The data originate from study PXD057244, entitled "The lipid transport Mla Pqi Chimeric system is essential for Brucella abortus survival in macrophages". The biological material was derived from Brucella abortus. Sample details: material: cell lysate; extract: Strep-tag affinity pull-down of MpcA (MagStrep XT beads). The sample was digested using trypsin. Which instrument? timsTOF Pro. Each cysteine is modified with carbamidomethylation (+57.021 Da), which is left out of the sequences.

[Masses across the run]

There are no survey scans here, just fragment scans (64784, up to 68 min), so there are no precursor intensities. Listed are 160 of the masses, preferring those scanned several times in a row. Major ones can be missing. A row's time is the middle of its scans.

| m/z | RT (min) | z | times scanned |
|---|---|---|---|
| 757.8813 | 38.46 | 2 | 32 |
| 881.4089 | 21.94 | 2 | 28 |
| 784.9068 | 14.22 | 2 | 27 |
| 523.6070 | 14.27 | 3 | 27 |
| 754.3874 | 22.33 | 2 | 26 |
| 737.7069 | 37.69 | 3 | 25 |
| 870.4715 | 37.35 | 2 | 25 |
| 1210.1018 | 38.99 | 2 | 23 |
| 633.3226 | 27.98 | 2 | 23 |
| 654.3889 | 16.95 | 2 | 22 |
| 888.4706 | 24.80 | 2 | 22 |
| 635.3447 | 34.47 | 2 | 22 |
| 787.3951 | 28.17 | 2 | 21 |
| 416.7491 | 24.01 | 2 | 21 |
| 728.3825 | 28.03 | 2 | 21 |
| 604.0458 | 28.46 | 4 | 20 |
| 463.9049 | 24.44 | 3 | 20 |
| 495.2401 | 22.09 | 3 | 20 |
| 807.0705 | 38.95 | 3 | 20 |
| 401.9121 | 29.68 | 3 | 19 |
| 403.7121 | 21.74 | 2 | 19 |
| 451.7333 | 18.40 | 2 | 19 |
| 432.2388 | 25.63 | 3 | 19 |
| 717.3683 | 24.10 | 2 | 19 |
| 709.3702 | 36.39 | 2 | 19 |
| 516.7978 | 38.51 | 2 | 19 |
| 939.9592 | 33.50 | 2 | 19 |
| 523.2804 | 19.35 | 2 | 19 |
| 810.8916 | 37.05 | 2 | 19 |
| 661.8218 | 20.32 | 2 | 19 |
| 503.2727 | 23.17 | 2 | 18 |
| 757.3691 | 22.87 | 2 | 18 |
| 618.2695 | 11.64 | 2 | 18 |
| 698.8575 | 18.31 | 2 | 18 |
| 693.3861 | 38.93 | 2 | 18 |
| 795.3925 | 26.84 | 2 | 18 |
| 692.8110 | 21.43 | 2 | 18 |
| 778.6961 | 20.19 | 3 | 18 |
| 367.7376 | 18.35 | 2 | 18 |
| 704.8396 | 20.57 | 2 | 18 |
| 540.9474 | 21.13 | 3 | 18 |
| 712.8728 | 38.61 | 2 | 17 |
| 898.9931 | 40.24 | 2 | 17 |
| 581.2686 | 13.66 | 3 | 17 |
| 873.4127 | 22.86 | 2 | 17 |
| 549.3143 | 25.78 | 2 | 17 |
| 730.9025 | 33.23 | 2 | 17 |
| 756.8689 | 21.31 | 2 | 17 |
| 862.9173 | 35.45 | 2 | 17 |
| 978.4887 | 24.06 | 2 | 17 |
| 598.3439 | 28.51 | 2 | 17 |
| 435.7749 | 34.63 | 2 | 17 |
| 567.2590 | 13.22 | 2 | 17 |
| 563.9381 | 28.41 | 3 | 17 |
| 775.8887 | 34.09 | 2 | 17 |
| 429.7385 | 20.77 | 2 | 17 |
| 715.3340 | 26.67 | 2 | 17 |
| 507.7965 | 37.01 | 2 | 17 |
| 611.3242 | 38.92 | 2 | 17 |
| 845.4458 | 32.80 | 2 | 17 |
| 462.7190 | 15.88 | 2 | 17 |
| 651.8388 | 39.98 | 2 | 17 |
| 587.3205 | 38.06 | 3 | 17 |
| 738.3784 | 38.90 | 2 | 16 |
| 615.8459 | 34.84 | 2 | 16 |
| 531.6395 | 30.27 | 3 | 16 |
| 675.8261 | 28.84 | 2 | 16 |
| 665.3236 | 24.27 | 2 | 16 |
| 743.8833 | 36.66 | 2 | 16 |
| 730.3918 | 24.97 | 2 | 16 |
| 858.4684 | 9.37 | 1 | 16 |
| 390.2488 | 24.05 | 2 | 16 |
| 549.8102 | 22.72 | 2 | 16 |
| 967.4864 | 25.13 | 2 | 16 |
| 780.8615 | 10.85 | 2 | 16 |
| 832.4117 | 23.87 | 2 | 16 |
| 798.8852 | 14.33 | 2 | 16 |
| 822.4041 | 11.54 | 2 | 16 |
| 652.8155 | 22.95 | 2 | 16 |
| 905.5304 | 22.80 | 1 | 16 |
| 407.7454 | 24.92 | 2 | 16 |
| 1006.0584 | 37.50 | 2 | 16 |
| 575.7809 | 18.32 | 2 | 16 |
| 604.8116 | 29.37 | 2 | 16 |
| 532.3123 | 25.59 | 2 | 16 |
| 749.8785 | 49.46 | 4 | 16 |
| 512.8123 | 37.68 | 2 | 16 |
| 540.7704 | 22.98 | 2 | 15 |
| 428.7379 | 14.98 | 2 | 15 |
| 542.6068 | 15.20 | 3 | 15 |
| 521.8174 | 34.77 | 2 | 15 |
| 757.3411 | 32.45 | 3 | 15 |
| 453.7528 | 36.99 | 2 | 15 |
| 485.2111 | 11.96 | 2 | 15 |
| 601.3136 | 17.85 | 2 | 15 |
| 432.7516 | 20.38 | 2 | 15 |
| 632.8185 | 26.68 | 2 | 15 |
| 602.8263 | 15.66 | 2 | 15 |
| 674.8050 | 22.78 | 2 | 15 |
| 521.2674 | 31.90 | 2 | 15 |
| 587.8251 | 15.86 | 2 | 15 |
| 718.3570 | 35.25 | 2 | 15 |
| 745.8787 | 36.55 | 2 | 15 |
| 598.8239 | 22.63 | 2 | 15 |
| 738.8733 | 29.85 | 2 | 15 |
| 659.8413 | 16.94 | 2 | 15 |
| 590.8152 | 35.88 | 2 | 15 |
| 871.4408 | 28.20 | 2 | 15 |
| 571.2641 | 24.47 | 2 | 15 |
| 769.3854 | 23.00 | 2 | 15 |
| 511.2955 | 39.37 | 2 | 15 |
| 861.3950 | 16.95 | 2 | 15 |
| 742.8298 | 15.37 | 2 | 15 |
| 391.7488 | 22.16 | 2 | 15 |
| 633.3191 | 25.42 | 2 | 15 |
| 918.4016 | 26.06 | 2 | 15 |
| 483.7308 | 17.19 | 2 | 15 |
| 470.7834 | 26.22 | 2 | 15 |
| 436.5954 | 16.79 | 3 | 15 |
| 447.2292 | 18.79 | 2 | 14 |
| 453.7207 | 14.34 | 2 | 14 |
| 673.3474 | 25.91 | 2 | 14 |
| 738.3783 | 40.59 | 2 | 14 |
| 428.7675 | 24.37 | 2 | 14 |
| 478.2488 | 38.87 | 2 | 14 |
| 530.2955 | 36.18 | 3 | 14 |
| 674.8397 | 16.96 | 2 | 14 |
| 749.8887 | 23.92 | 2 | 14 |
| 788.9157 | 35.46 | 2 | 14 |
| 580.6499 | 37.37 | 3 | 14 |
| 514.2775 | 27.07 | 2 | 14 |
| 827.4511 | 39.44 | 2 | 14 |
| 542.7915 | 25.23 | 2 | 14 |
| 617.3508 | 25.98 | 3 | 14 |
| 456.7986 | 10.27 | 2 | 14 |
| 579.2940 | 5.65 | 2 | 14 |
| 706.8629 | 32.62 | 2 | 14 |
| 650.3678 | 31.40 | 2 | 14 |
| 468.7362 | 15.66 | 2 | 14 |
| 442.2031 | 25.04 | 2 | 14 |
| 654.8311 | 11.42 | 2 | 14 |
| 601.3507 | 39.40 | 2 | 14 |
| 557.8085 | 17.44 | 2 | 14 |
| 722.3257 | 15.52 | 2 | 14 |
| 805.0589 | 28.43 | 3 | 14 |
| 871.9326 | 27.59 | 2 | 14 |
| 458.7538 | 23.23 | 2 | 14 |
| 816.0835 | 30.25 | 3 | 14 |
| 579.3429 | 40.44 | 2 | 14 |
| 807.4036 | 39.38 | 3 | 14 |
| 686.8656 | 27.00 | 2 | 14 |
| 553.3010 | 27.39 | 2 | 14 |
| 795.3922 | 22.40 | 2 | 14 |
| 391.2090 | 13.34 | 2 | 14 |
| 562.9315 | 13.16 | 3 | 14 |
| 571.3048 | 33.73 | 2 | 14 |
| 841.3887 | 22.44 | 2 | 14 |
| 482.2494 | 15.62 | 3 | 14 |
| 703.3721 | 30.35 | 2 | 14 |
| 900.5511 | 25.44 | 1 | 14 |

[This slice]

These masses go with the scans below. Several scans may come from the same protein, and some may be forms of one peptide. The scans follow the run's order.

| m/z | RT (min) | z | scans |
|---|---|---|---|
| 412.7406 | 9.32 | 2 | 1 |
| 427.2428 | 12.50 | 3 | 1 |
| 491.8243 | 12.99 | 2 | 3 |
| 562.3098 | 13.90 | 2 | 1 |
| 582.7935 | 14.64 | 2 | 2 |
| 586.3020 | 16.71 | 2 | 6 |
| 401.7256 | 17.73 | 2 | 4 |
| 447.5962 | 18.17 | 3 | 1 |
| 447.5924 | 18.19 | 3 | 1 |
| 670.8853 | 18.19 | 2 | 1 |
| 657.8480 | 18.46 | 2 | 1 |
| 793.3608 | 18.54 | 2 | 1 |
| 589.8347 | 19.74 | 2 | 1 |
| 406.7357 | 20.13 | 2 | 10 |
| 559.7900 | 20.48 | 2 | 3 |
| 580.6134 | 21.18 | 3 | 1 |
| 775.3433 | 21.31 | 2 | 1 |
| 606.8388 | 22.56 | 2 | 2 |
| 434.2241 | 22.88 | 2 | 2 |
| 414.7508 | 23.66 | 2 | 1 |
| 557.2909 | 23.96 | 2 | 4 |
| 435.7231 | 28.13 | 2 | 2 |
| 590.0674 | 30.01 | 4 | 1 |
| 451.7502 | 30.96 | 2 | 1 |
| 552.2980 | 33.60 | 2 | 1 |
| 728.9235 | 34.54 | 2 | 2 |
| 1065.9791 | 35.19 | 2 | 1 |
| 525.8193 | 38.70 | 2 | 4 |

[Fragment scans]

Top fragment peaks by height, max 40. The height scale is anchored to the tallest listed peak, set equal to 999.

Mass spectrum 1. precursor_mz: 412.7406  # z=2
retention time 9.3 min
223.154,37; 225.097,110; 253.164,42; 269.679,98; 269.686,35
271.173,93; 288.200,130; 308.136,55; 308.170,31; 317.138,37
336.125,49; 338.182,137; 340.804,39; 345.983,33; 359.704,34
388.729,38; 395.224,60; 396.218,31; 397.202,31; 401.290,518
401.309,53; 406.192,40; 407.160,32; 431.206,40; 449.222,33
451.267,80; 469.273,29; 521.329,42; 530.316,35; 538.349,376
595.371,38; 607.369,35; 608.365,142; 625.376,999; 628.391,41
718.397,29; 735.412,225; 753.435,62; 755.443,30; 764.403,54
Peak identities:
y2 +LR 288.200
y3 +I 401.290
y4 +H 538.349
y4++ 269.679
y5 +S 625.376
y6 +Q 753.435
y2-NH3 271.173
y4-NH3 521.329
y5-H2O 607.369
y6-H2O 735.412
b4-NH3 407.160
int(SH) 225.097
int(SHI) 338.182
int(SHIL) 451.267
Best match: AQSHILR
Confidence in the match: 0.99
Other contenders: n/a

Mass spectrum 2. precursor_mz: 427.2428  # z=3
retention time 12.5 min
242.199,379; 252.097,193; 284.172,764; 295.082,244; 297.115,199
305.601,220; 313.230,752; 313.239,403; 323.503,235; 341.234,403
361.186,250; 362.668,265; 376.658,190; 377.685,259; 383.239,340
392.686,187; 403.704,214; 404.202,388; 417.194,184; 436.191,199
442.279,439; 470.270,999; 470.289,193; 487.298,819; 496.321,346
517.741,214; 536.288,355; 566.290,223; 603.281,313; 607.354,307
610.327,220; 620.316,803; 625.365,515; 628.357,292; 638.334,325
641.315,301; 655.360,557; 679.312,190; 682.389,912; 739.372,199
Peak identities:
y2 +HK 284.172
y3 +V 383.239
y4 +L 496.321
y5 +E 625.365
y6 +G 682.389
b3 +RLA 341.234
b4 +E 470.270
b6 +QG 655.360
y5-H2O 607.354
b6-NH3 638.334
a2 242.199
a3 313.239
a4 442.279
Best match: RLAEQGELVHK
Confidence in the match: 0.99
Other contenders: n/a

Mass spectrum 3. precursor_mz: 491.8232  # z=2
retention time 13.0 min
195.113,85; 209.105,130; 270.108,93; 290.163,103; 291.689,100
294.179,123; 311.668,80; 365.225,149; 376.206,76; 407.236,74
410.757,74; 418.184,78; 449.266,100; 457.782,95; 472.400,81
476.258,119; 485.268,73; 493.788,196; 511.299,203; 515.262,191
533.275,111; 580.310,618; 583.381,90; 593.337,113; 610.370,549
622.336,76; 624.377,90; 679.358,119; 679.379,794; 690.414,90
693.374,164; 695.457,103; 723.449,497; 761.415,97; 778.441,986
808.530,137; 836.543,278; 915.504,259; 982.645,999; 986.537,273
Peak identities:
b4 511.299
b5 +V 610.370
b6 +I 723.449
b7 +L 836.543
y5-H2O 583.381
b3-NH3 365.225
b5-NH3 593.337
a6 695.457
p 982.645
Best match: KRPEVILK
Confidence in the match: 0.90
Other contenders: n/a

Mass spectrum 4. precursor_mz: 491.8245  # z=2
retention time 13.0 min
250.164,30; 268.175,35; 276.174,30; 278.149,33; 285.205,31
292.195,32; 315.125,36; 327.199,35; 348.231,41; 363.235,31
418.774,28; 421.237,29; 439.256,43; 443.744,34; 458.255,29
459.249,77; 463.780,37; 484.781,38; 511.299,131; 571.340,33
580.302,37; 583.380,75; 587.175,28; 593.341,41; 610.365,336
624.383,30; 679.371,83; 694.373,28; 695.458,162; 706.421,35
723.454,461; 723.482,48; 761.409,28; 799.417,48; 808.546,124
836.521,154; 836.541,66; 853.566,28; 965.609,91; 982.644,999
Same precursor as scan 3 and at about the same time. The peaks in common include that scan's b4, b5, b6 and b7.
Peak identities:
b2 +KR 285.205
b4 +PE 511.299
b5 +V 610.365
b6 +I 723.454
b7 +L 836.541
b7++ 418.774
y5-H2O 583.380
y5-H2O++ 292.195
b2-NH3 268.175
b5-NH3 593.341
b6-NH3 706.421
a6 695.458
a7 808.546
p 982.644
int(PEVI) 439.256
Best match: KRPEVILK
Confidence in the match: 0.98
Other contenders: n/a

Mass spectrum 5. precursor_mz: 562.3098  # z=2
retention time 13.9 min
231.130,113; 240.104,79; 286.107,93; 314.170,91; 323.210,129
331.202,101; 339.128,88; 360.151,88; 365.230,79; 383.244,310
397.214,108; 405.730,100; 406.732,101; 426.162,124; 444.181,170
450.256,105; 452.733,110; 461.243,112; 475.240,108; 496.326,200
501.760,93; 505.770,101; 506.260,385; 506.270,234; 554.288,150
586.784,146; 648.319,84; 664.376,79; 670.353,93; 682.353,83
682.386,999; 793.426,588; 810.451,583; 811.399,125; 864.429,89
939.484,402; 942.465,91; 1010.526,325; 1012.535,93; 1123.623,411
Relative to scan 2, the neutral mass is about 156.10 Da lighter. The peaks in common include scan 2's y3, y4 and y6. Moved by the same mass: scan 2's b4 to 314.170 (b3 here).
Peak identities:
y3 +VHK 383.244
y4 +L 496.326
y6 +GE 682.386
y7 +Q 810.451
y7++ 405.730
y8 +E 939.484
y9 +A 1010.526
y9++ 505.770
b3 +LAE 314.170
y3-H2O 365.230
y6-H2O 664.376
y7-NH3 793.426
y7-NH3++ 397.214
y8-H2O++ 461.243
Best match: LAEQGELVHK
Confidence in the match: 0.99
Other contenders: n/a

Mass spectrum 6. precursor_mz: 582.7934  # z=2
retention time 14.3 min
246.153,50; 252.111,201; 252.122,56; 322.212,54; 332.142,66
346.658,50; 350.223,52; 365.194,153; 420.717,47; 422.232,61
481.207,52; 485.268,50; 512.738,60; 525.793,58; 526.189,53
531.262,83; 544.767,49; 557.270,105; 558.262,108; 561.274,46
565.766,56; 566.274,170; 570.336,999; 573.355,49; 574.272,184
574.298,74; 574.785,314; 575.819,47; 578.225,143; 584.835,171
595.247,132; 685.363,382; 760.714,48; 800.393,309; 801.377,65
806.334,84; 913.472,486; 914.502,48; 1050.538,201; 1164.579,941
Peak identities:
y2 +AR 246.153
y5 +PNI 570.336
y6 +D 685.363
y7 +D 800.393
y8 +L 913.472
y9 +H 1050.538
b2 +NH 252.111
b3 +L 365.194
b5 +DD 595.247
b6++ +P 346.658
b7 +N 806.334
b5-NH3 578.225
p-NH3++ 574.272
p 1164.579
int(HLDD) 481.207
Best match: NHLDDPNIAR
Confidence in the match: 0.99
Other contenders: n/a

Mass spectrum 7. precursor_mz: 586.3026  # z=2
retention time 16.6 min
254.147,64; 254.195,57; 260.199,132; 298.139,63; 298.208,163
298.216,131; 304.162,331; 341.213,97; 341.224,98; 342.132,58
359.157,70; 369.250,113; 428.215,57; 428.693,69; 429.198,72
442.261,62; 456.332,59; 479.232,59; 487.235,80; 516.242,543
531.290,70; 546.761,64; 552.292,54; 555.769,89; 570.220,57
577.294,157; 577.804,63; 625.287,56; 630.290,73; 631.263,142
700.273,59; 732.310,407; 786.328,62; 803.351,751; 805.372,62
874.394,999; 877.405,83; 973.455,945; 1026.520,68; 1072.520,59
Peak identities:
y2 +ER 304.162
y4 +PD 516.242
y5 +D 631.263
y6 +T 732.310
y7 +A 803.351
y8 +A 874.394
y9 +V 973.455
y9++ 487.235
y10 +V 1072.520
b3 +VVV 298.216
b4 +A 369.250
y7-NH3 786.328
y8-H2O++ 428.693
p-H2O++ 577.294
int(PDE) 342.132
int(AATD) 359.157
y8-H2O++ 13C 429.198
Best match: VVVAATDPDER
Confidence in the match: 0.99
Other contenders: n/a

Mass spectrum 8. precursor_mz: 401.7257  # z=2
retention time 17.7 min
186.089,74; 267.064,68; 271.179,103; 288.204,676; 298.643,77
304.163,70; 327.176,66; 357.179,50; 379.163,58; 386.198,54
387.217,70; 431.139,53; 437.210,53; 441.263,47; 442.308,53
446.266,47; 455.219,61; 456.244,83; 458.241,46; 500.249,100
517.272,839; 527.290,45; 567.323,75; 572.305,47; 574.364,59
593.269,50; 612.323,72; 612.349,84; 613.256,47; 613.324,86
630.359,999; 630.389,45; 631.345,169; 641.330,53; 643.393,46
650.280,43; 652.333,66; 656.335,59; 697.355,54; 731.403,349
Peak identities:
y2 +LR 288.204
y4 +ND 517.272
y5 +L 630.359
y6 +T 731.403
y2-NH3 271.179
y3-NH3 386.198
y4-NH3 500.249
y5-H2O 612.349
y5-NH3 613.324
int(LNDL) 456.244
Best match: ATLNDLR
Confidence in the match: 0.95
Other contenders: n/a

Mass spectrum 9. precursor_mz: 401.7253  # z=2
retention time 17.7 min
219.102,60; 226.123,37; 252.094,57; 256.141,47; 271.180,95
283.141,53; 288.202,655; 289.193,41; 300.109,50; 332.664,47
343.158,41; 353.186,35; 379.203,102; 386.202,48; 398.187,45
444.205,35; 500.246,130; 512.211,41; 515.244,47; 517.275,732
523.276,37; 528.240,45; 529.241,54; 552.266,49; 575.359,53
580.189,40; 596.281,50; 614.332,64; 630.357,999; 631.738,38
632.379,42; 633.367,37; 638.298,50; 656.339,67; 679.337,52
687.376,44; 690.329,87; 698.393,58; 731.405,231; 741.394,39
Same precursor as scan 8 and at about the same time. Recurring here: that scan's y2, y4, y5 and y6.
Peak identities:
y2 +LR 288.202
y4 +ND 517.275
y5 +L 630.357
y6 +T 731.405
b5 515.244
y2-NH3 271.180
y3-NH3 386.202
y4-NH3 500.246
Best match: ATLNDLR
Confidence in the match: 0.98
Other contenders: n/a

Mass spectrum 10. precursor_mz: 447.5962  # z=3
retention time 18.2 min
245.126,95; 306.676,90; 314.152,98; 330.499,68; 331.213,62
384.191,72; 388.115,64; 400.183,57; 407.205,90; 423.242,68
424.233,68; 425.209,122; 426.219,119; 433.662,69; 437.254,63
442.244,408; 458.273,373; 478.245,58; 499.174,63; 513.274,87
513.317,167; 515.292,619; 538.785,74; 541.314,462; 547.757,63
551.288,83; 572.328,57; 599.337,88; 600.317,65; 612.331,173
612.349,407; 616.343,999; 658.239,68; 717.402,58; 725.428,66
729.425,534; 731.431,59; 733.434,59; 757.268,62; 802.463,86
Peak identities:
y4 458.273
y5 +G 515.292
y6 +T 616.343
y7 +I 729.425
b5 442.244
b6 +V 541.314
b7 +A 612.349
b7++ 306.676
b8 +I 725.428
y2-NH3 245.126
b5-H2O 424.233
b5-NH3 425.209
a6 513.317
Best match: KGAGQVAITGPVSR
Confidence in the match: 0.90
Other contenders: n/a

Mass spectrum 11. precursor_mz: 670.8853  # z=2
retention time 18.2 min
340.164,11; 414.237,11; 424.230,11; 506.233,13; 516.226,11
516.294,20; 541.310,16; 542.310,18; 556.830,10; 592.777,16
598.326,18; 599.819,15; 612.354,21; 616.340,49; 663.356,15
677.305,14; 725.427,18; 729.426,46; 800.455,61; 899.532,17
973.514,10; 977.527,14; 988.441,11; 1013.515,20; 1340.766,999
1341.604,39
Same neutral mass as scan 10, in a different charge state and at about the same time. Shared peaks include that scan's b6, b7, b8, y6 and y7.
Peak identities:
y6 616.340
y7 +I 729.426
y8 +A 800.455
y9 +V 899.532
b6 541.310
b7 +A 612.354
b8 +I 725.427
y6-H2O 598.326
b5-H2O 424.230
p 1340.766
Best match: KGAGQVAITGPVSR
Confidence in the match: 0.90
Other contenders: n/a

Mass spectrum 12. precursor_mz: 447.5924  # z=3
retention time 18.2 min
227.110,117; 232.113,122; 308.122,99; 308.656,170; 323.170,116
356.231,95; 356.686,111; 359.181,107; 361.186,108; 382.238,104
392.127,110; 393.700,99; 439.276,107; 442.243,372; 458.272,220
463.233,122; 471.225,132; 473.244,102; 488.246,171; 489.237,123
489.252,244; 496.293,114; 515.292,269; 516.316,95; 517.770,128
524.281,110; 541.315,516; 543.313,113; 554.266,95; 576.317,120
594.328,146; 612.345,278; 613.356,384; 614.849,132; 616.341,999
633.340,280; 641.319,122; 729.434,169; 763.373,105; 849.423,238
Same neutral mass as scan 11, in a different charge state and at about the same time. Shared peaks include that scan's b6, b7, y6 and y7.
Peak identities:
y4 458.272
y5 +G 515.292
y6 +T 616.341
y7 +I 729.434
b5 442.243
b6 +V 541.315
b7 +A 612.345
b6-NH3 524.281
b7-H2O 594.328
Best match: KGAGQVAITGPVSR
Confidence in the match: 0.90
Other contenders: n/a

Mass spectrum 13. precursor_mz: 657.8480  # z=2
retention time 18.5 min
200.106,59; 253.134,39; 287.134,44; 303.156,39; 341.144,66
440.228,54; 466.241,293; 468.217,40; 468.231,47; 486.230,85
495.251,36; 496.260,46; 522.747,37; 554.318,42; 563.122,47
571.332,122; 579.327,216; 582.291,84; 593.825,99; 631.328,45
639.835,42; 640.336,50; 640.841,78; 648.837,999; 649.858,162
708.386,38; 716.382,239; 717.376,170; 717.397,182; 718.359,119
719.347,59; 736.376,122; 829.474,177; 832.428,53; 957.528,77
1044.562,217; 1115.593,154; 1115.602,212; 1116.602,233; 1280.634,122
Peak identities:
y3 +YQR 466.241
y4 +L 579.327
y5 +H 716.382
y6 +I 829.474
y7 +Q 957.528
y8 +S 1044.562
y9 +A 1115.593
y10++ +A 593.825
b2 +QA 200.106
b5 +ASQ 486.230
b7 +IH 736.376
b3-H2O 253.134
b4-NH3 341.144
b5-H2O 468.217
b6-NH3 582.291
b7-H2O 718.359
b7-NH3 719.347
b8-NH3 832.428
a7 708.386
p-H2O++ 648.837
int(ASQ) 287.134
Best match: QAASQIHLYQR
Confidence in the match: 0.99
Other contenders: n/a

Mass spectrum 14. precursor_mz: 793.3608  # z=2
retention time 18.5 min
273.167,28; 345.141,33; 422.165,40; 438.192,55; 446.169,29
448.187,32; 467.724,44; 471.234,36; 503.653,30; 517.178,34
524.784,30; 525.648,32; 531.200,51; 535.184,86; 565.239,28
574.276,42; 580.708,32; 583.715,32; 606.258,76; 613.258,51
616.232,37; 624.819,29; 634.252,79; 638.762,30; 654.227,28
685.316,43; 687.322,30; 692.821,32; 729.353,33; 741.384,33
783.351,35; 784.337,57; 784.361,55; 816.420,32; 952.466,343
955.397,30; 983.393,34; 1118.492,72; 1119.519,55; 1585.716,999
Peak identities:
y8 952.466
y12++ 685.316
b5 535.184
b6 +V 634.252
b9 +PDH 983.393
b5-H2O 517.178
b6-H2O 616.232
a6 606.258
a9 955.397
p-H2O++ 784.361
p 1585.716
Best match: TDSCAVPDHPVMTR
Confidence in the match: 0.90
Other contenders: n/a

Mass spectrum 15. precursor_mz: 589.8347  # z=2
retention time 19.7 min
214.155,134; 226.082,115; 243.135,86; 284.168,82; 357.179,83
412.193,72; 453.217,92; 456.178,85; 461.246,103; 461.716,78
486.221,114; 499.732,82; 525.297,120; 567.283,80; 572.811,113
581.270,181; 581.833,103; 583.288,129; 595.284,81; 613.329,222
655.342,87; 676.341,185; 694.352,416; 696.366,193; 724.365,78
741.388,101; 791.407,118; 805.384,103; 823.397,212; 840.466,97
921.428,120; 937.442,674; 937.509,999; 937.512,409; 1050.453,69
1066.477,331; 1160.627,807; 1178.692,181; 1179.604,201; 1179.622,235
Peak identities:
y2 +HK 284.168
y5 +SIE 613.329
y6 +Q 741.388
y8 +PV 937.509
y6-NH3 724.365
a2 214.155
Best match: QLPVQSIEHK
Confidence in the match: 0.99
Other contenders: n/a

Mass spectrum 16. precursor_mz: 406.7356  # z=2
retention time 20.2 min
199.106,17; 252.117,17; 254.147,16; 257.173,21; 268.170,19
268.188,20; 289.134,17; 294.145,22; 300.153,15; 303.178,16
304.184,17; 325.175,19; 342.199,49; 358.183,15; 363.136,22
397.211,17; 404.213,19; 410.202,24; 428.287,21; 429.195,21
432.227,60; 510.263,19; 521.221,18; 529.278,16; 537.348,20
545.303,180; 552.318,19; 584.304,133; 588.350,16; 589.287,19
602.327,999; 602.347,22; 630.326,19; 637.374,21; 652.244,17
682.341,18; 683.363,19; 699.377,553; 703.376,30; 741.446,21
Peak identities:
y2 +QR 303.178
y3 +E 432.227
y4 +L 545.303
y5 +G 602.327
y6 +P 699.377
b3 +LPG 268.170
y5-H2O 584.304
y6-NH3 682.341
int(PGLE) 397.211
Best match: LPGLEQR
Confidence in the match: 0.99
Other contenders: n/a

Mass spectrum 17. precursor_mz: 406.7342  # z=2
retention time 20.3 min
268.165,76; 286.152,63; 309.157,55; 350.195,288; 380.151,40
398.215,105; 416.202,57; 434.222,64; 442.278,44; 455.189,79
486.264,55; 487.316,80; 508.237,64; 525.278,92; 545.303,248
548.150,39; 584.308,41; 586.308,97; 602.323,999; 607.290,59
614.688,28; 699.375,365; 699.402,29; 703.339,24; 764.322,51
The same precursor as scan 16 and at about the same time. The peaks in common include that scan's b3, y4, y5 and y6.
Peak identities:
y4 545.303
y5 +G 602.323
y6 +P 699.375
y6++ 350.195
b3 +LPG 268.165
y2-NH3 286.152
y5-H2O 584.308
Best match: LPGLEQR
Confidence in the match: 0.95
Other contenders: n/a

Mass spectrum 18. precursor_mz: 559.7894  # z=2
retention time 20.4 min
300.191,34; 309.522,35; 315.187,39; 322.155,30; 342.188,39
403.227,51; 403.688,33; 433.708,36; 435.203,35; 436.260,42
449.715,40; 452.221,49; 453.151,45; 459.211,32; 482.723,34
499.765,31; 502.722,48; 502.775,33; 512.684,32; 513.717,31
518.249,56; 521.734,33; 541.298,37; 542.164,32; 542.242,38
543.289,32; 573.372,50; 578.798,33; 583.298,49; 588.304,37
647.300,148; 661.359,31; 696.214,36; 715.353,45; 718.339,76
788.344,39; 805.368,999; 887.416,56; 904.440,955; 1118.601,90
Peak identities:
y3 +VER 403.227
y4 +D 518.249
y5 +E 647.300
y6 +A 718.339
y7 +S 805.368
y8 +V 904.440
y7-NH3 788.344
y8-NH3 887.416
b6-H2O 583.298
int(IVS) 300.191
Best match: TIVSAEDVER
Confidence in the match: 0.99
Other contenders: n/a

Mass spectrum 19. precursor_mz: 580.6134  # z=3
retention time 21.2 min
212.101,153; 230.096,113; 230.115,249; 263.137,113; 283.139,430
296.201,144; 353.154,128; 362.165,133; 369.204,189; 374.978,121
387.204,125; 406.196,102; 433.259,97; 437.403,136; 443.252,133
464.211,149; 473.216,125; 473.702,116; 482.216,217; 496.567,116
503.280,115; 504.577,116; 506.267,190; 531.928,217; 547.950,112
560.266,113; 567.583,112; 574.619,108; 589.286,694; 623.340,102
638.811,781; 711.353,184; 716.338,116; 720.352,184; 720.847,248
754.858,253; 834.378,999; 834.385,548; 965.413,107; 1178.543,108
Peak identities:
y3 +HGR 369.204
y4 +H 506.267
y7 +PCA 834.378
y8++ +E 482.216
y10++ +TL 589.286
y11++ +V 638.811
y12++ +Y 720.352
b3 +GAT 230.115
b5 +AY 464.211
b14++ 754.858
y5-NH3 560.266
y8-H2O++ 473.216
y8-NH3++ 473.702
y12-H2O++ 711.353
b3-H2O 212.101
b4-H2O 283.139
p-H2O+++ 574.619
int(VTLE) 443.252
y12++ 13C 720.847
Best match: GATAYVTLEPCAHHGR
Confidence in the match: 0.99
Other contenders: n/a

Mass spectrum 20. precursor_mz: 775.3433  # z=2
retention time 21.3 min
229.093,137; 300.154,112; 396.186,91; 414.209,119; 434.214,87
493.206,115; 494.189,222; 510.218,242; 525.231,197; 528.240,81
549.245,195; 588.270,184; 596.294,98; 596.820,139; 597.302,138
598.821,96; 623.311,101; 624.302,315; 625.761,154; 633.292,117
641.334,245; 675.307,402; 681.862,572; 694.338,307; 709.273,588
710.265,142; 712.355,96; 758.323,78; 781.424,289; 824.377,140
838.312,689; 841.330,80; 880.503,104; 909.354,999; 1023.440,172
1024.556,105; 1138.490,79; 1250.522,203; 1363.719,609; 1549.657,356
Peak identities:
y3 +CVR 434.214
y4 +D 549.245
y5 +C 709.273
y6 +E 838.312
y7 +A 909.354
y10 +NNL 1250.522
y10++ 625.761
y11++ +V 675.307
b3 +EAV 300.154
b5 +NN 528.240
b6 +L 641.334
b7 +A 712.355
b4-H2O 396.186
b6-H2O 623.311
b6-NH3 624.302
b7-H2O 694.338
b8-NH3 824.377
int(NN) 229.093
Best match: EAVNNLAECDCVR
Confidence in the match: 0.99
Other contenders: n/a

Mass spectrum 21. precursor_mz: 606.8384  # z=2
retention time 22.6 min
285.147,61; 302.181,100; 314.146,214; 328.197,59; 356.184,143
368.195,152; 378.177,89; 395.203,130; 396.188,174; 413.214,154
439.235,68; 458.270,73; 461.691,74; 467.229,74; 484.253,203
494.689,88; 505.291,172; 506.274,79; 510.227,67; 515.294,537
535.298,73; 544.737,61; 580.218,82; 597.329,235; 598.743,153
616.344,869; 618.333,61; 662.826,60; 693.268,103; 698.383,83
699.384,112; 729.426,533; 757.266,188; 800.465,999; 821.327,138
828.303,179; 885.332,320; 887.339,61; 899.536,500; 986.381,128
Compared with scan 12, the neutral mass is about 128.09 Da lighter. Recurring here: that scan's y4, y5, y6 and y7. Shifted by that mass: scan 12's b5 to 314.146 (b4 here), b6 to 413.214 (b5 here), b7 to 484.253 (b6 here).
Peak identities:
y4 458.270
y5 +G 515.294
y6 +T 616.344
y7 +I 729.426
y8 +A 800.465
y9 +V 899.536
b4 314.146
b5 +V 413.214
b6 +A 484.253
b7 +I 597.329
b8 +T 698.383
y10-H2O++ 505.291
b5-H2O 395.203
b5-NH3 396.188
b6-NH3 467.229
Best match: GAGQVAITGPVSR
Confidence in the match: 0.99
Other contenders: n/a
Likely also present: DLTGAGM(ox)MDCK, charge 2, m/z 607.74; its peaks: y6 757.266, y7 828.303, y8 885.332, y9 986.381

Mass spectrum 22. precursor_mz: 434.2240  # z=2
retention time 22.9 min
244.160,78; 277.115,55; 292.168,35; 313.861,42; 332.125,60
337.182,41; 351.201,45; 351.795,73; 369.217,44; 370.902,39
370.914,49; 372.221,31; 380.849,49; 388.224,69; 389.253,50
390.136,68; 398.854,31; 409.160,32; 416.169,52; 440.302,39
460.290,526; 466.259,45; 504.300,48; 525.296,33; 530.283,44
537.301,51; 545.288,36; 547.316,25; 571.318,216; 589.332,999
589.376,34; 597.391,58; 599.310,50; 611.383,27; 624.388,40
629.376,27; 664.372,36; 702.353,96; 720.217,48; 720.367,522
Peak identities:
y3 +TIR 389.253
y4 +A 460.290
y5 +E 589.332
y6 +M 720.367
y3-NH3 372.221
y5-H2O 571.318
y6-H2O 702.353
int(MEA) 332.125
Best match: FMEATIR
Confidence in the match: 0.99
Other contenders: n/a

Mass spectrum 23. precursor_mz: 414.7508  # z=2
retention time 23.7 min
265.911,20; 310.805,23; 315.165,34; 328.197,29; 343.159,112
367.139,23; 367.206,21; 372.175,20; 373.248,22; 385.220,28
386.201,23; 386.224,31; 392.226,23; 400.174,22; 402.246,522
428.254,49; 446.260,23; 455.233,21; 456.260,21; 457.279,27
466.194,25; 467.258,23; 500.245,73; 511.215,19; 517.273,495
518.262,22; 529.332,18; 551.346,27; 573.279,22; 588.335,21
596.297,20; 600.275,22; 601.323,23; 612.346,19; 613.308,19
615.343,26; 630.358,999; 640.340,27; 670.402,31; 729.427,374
Peak identities:
y4 402.246
y5 +D 517.273
y6 +L 630.358
y7 +V 729.427
y3-NH3 328.197
y4-NH3 385.220
y5-NH3 500.245
y6-H2O 612.346
int(LDGG) 343.159
Best match: VVLDGGLR
Confidence in the match: 0.99
Other contenders: n/a

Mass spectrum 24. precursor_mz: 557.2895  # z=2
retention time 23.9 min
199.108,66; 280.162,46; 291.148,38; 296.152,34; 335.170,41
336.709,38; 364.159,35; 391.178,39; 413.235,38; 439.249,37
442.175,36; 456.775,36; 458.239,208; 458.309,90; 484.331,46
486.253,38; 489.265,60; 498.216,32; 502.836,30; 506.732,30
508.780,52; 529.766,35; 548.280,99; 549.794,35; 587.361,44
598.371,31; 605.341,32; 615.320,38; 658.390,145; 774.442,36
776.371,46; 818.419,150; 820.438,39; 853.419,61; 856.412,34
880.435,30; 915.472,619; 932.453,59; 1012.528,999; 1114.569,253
Peak identities:
y4 458.309
y6 +AE 658.390
y7 +C 818.419
y8 +P 915.472
y8++ 458.239
y9 +P 1012.528
b2 +TP 199.108
p-H2O++ 548.280
Best match: TPPCAEALVR
Confidence in the match: 0.99
Other contenders: n/a

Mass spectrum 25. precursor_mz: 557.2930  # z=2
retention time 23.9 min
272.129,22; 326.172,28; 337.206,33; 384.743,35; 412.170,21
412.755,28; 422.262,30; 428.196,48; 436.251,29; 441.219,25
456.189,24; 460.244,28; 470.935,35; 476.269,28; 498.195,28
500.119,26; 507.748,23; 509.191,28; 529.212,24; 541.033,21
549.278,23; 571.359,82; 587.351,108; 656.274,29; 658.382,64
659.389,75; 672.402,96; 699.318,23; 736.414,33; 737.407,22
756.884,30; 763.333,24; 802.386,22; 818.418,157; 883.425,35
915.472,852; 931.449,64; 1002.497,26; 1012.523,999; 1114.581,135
Same precursor as scan 24 and at about the same time. The peaks in common include scan 24's y6, y7, y8 and y9.
Peak identities:
y5 587.351
y6 +A 658.382
y7 +C 818.418
y8 +P 915.472
y9 +P 1012.523
b4 456.189
b6 +AE 656.274
a4 428.196
Best match: TPPCAEALVR
Confidence in the match: 0.99
Other contenders: n/a

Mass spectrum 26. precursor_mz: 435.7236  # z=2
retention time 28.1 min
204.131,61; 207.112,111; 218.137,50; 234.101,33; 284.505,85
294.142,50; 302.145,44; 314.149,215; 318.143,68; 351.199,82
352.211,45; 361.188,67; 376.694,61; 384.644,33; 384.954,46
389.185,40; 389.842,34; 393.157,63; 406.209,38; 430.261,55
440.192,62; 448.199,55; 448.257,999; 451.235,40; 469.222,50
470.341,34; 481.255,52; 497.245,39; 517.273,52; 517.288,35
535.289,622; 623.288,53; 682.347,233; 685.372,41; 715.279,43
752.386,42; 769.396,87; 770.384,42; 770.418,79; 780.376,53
Peak identities:
y2 +GK 204.131
y3 +F 351.199
y4 +P 448.257
y5 +S 535.289
y6 +F 682.347
y7 +S 769.396
y5-H2O 517.273
b3-H2O 318.143
Best match: TSFSPFGK
Confidence in the match: 0.99
Other contenders: n/a

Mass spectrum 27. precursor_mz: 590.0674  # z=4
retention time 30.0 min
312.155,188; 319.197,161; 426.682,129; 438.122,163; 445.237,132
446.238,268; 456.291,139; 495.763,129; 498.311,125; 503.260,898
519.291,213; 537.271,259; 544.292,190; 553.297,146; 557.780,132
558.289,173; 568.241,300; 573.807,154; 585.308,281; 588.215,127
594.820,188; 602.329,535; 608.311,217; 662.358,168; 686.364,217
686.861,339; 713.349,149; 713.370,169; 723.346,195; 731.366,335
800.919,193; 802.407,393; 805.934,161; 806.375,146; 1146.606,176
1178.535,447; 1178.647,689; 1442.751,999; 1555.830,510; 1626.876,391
Peak identities:
y4 446.238
y5 +G 503.260
y6 +V 602.329
y7 +E 731.366
y8 +A 802.407
b12 1146.606
b12++ 573.807
b14++ +PQ 686.364
b15 +A 1442.751
b16 +L 1555.830
b16+++ 519.291
b17 +A 1626.876
y6-NH3 585.308
b15-NH3++ 713.370
b14++ 13C 686.861
Best match: GVTALGGRPHAEPQALAEVGEAAR
Confidence in the match: 0.90
Other contenders: n/a

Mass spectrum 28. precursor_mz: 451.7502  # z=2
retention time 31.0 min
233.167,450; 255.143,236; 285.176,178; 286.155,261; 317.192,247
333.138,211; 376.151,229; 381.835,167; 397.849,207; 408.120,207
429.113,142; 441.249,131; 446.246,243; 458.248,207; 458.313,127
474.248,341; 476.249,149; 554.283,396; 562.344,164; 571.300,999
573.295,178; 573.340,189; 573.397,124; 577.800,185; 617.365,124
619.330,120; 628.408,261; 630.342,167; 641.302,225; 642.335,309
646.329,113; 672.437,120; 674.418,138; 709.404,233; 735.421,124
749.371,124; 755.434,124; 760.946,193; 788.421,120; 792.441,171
Peak identities:
y4 474.248
y5 +P 571.300
y5++ 286.155
y6 +A 642.335
y7 +L 755.434
y2-NH3 255.143
y5-NH3 554.283
a2 233.167
Best match: FLAPAMPR
Confidence in the match: 0.99
Other contenders: n/a

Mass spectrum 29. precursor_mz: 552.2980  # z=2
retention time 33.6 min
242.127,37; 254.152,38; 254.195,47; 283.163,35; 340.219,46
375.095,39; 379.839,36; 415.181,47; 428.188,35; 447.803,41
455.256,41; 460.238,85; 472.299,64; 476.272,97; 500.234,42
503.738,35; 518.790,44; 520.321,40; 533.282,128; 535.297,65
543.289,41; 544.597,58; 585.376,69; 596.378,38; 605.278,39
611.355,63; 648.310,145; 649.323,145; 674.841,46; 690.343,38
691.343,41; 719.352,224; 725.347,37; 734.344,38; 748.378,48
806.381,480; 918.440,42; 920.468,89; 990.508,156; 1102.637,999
Peak identities:
y4 476.272
y5 +G 533.282
y6 +D 648.310
y7 +A 719.352
y8 +S 806.381
y9++ +L 460.238
y10 +A 990.508
p-H2O++ 543.289
Best match: LALSADGMIGR
Confidence in the match: 0.99
Other contenders: n/a

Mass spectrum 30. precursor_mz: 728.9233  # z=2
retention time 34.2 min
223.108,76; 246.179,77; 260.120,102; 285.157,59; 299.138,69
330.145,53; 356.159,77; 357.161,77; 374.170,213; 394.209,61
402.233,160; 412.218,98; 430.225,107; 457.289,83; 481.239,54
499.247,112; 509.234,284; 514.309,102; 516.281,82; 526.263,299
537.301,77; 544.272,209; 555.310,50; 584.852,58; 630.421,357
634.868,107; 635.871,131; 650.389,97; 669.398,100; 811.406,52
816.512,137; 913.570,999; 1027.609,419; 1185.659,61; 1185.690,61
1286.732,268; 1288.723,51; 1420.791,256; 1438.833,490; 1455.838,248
Peak identities:
y2 +VK 246.179
y6 630.421
y8 +SV 816.512
y9 +P 913.570
y9++ 457.289
y10 +N 1027.609
y10++ 514.309
y12 +GT 1185.690
y13 +T 1286.732
b5 430.225
b6 +N 544.272
y13-H2O++ 634.868
b5-H2O 412.218
b6-H2O 526.263
a5 402.233
int(PSVGTI) 555.310
Best match: GLTGTNPSVGTIIVK
Confidence in the match: 0.99
Other contenders: n/a

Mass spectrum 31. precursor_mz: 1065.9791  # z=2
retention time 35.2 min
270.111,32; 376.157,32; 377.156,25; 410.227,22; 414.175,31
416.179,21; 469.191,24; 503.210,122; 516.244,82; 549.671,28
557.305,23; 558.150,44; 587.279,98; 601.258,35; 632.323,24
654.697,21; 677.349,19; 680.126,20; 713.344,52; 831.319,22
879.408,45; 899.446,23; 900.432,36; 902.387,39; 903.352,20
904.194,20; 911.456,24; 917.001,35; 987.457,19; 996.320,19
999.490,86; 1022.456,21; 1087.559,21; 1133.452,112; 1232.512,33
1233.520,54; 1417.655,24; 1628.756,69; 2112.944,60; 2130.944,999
Peak identities:
y4 516.244
y5 +A 587.279
y8 +GEE 902.387
y10 +AC 1133.452
y11 +V 1232.512
y14 +PLW 1628.756
y18++ 1022.456
b5 503.210
b7 +PL 713.344
p 2130.944
int(ADTQ) 416.179
Best match: SADTQPLWVACGEEAPDER
Confidence in the match: 0.90
Other contenders: n/a

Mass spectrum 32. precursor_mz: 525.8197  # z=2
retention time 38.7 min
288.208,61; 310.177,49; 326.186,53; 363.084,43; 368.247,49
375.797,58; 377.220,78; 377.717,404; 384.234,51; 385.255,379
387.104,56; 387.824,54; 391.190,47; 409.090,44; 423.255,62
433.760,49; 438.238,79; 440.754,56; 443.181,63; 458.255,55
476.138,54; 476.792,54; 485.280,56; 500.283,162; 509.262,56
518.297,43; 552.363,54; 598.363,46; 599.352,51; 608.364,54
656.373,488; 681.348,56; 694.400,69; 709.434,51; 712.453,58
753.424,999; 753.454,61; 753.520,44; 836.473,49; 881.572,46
Peak identities:
y2 +IR 288.208
y3 +P 385.255
y4 +D 500.283
y5 +V 599.352
y6 +G 656.373
y7 +P 753.424
y7++ 377.220
y8++ +L 433.760
Best match: LALPGVDPIR
Confidence in the match: 0.99
Other contenders: n/a

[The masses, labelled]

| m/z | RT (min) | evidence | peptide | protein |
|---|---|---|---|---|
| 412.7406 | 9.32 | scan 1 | AQSHILR | ribD |
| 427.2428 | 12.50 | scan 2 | RLAEQGELVHK | BioF2-like acetyltransferase domain-containing protein (Q57AV2) |
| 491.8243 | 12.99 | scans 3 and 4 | KRPEVILK | ribD |
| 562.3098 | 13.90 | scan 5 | LAEQGELVHK | BioF2-like acetyltransferase domain-containing protein (Q57AV2) |
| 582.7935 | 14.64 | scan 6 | NHLDDPNIAR | BioF2-like acetyltransferase domain-containing protein (Q57AV2) |
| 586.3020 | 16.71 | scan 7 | VVVAATDPDER | ribD |
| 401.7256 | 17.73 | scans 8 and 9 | ATLNDLR | ribD |
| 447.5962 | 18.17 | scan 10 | KGAGQVAITGPVSR | ribD |
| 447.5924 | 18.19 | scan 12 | KGAGQVAITGPVSR | ribD |
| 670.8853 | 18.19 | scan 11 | KGAGQVAITGPVSR | ribD |
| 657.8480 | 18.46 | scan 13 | QAASQIHLYQR | BioF2-like acetyltransferase domain-containing protein (Q57AV2) |
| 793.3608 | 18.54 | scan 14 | TDSCAVPDHPVMTR | BioF2-like acetyltransferase domain-containing protein (Q57AV2) |
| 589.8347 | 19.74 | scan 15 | QLPVQSIEHK | BioF2-like acetyltransferase domain-containing protein (Q57AV2) |
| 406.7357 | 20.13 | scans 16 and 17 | LPGLEQR | ribD |
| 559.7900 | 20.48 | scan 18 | TIVSAEDVER | Hydrolase, haloacid dehalogenase-like family (Q57DP5) |
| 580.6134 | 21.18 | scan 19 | GATAYVTLEPCAHHGR | ribD |
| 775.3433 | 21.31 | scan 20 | EAVNNLAECDCVR | BioF2-like acetyltransferase domain-containing protein (Q57AV2) |
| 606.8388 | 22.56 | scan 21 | GAGQVAITGPVSR | ribD |
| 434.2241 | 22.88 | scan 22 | FMEATIR | ribD |
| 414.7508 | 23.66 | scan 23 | VVLDGGLR | ribD |
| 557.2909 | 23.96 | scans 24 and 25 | TPPCAEALVR | ribD |
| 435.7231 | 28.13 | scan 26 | TSFSPFGK | Hydrolase, haloacid dehalogenase-like family (Q57DP5) |
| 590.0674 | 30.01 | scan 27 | GVTALGGRPHAEPQALAEVGEAAR | ribD |
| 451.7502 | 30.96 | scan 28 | FLAPAMPR | BioF2-like acetyltransferase domain-containing protein (Q57AV2) |
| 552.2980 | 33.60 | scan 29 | LALSADGMIGR | ribD |
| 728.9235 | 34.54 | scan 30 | GLTGTNPSVGTIIVK | ribD |
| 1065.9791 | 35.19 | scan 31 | SADTQPLWVACGEEAPDER | ribD |
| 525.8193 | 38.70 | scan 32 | LALPGVDPIR | Hydrolase, haloacid dehalogenase-like family (Q57DP5) |

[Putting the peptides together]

- Scans 1, 3, 4, 7, 8, 9, 10, 11, 12, 16, 17, 19, 21, 22, 23, 24, 25, 27, 29, 30 and 31: 15 peptides of Riboflavin biosynthesis protein RibD (ribD, Q57DY3). These scans cover residues 11-24, 31-45, 53-102, 108-118, 157-196, 220-226, 231-238 and 248-266 of its 373 residues.
- Scans 2, 5, 6, 13, 14, 15, 20 and 28: 8 peptides of BioF2-like acetyltransferase domain-containing protein (BruAb1_1923, Q57AV2). These scans cover residues 81-88, 194-203, 236-246, 289-301, 351-374 and 399-409 of its 428 residues.
- Scans 18, 26 and 32: 3 peptides of Hydrolase, haloacid dehalogenase-like family (BruAb1_0873, Q57DP5). These scans cover residues 2-9, 63-72 and 131-140 of its 227 residues.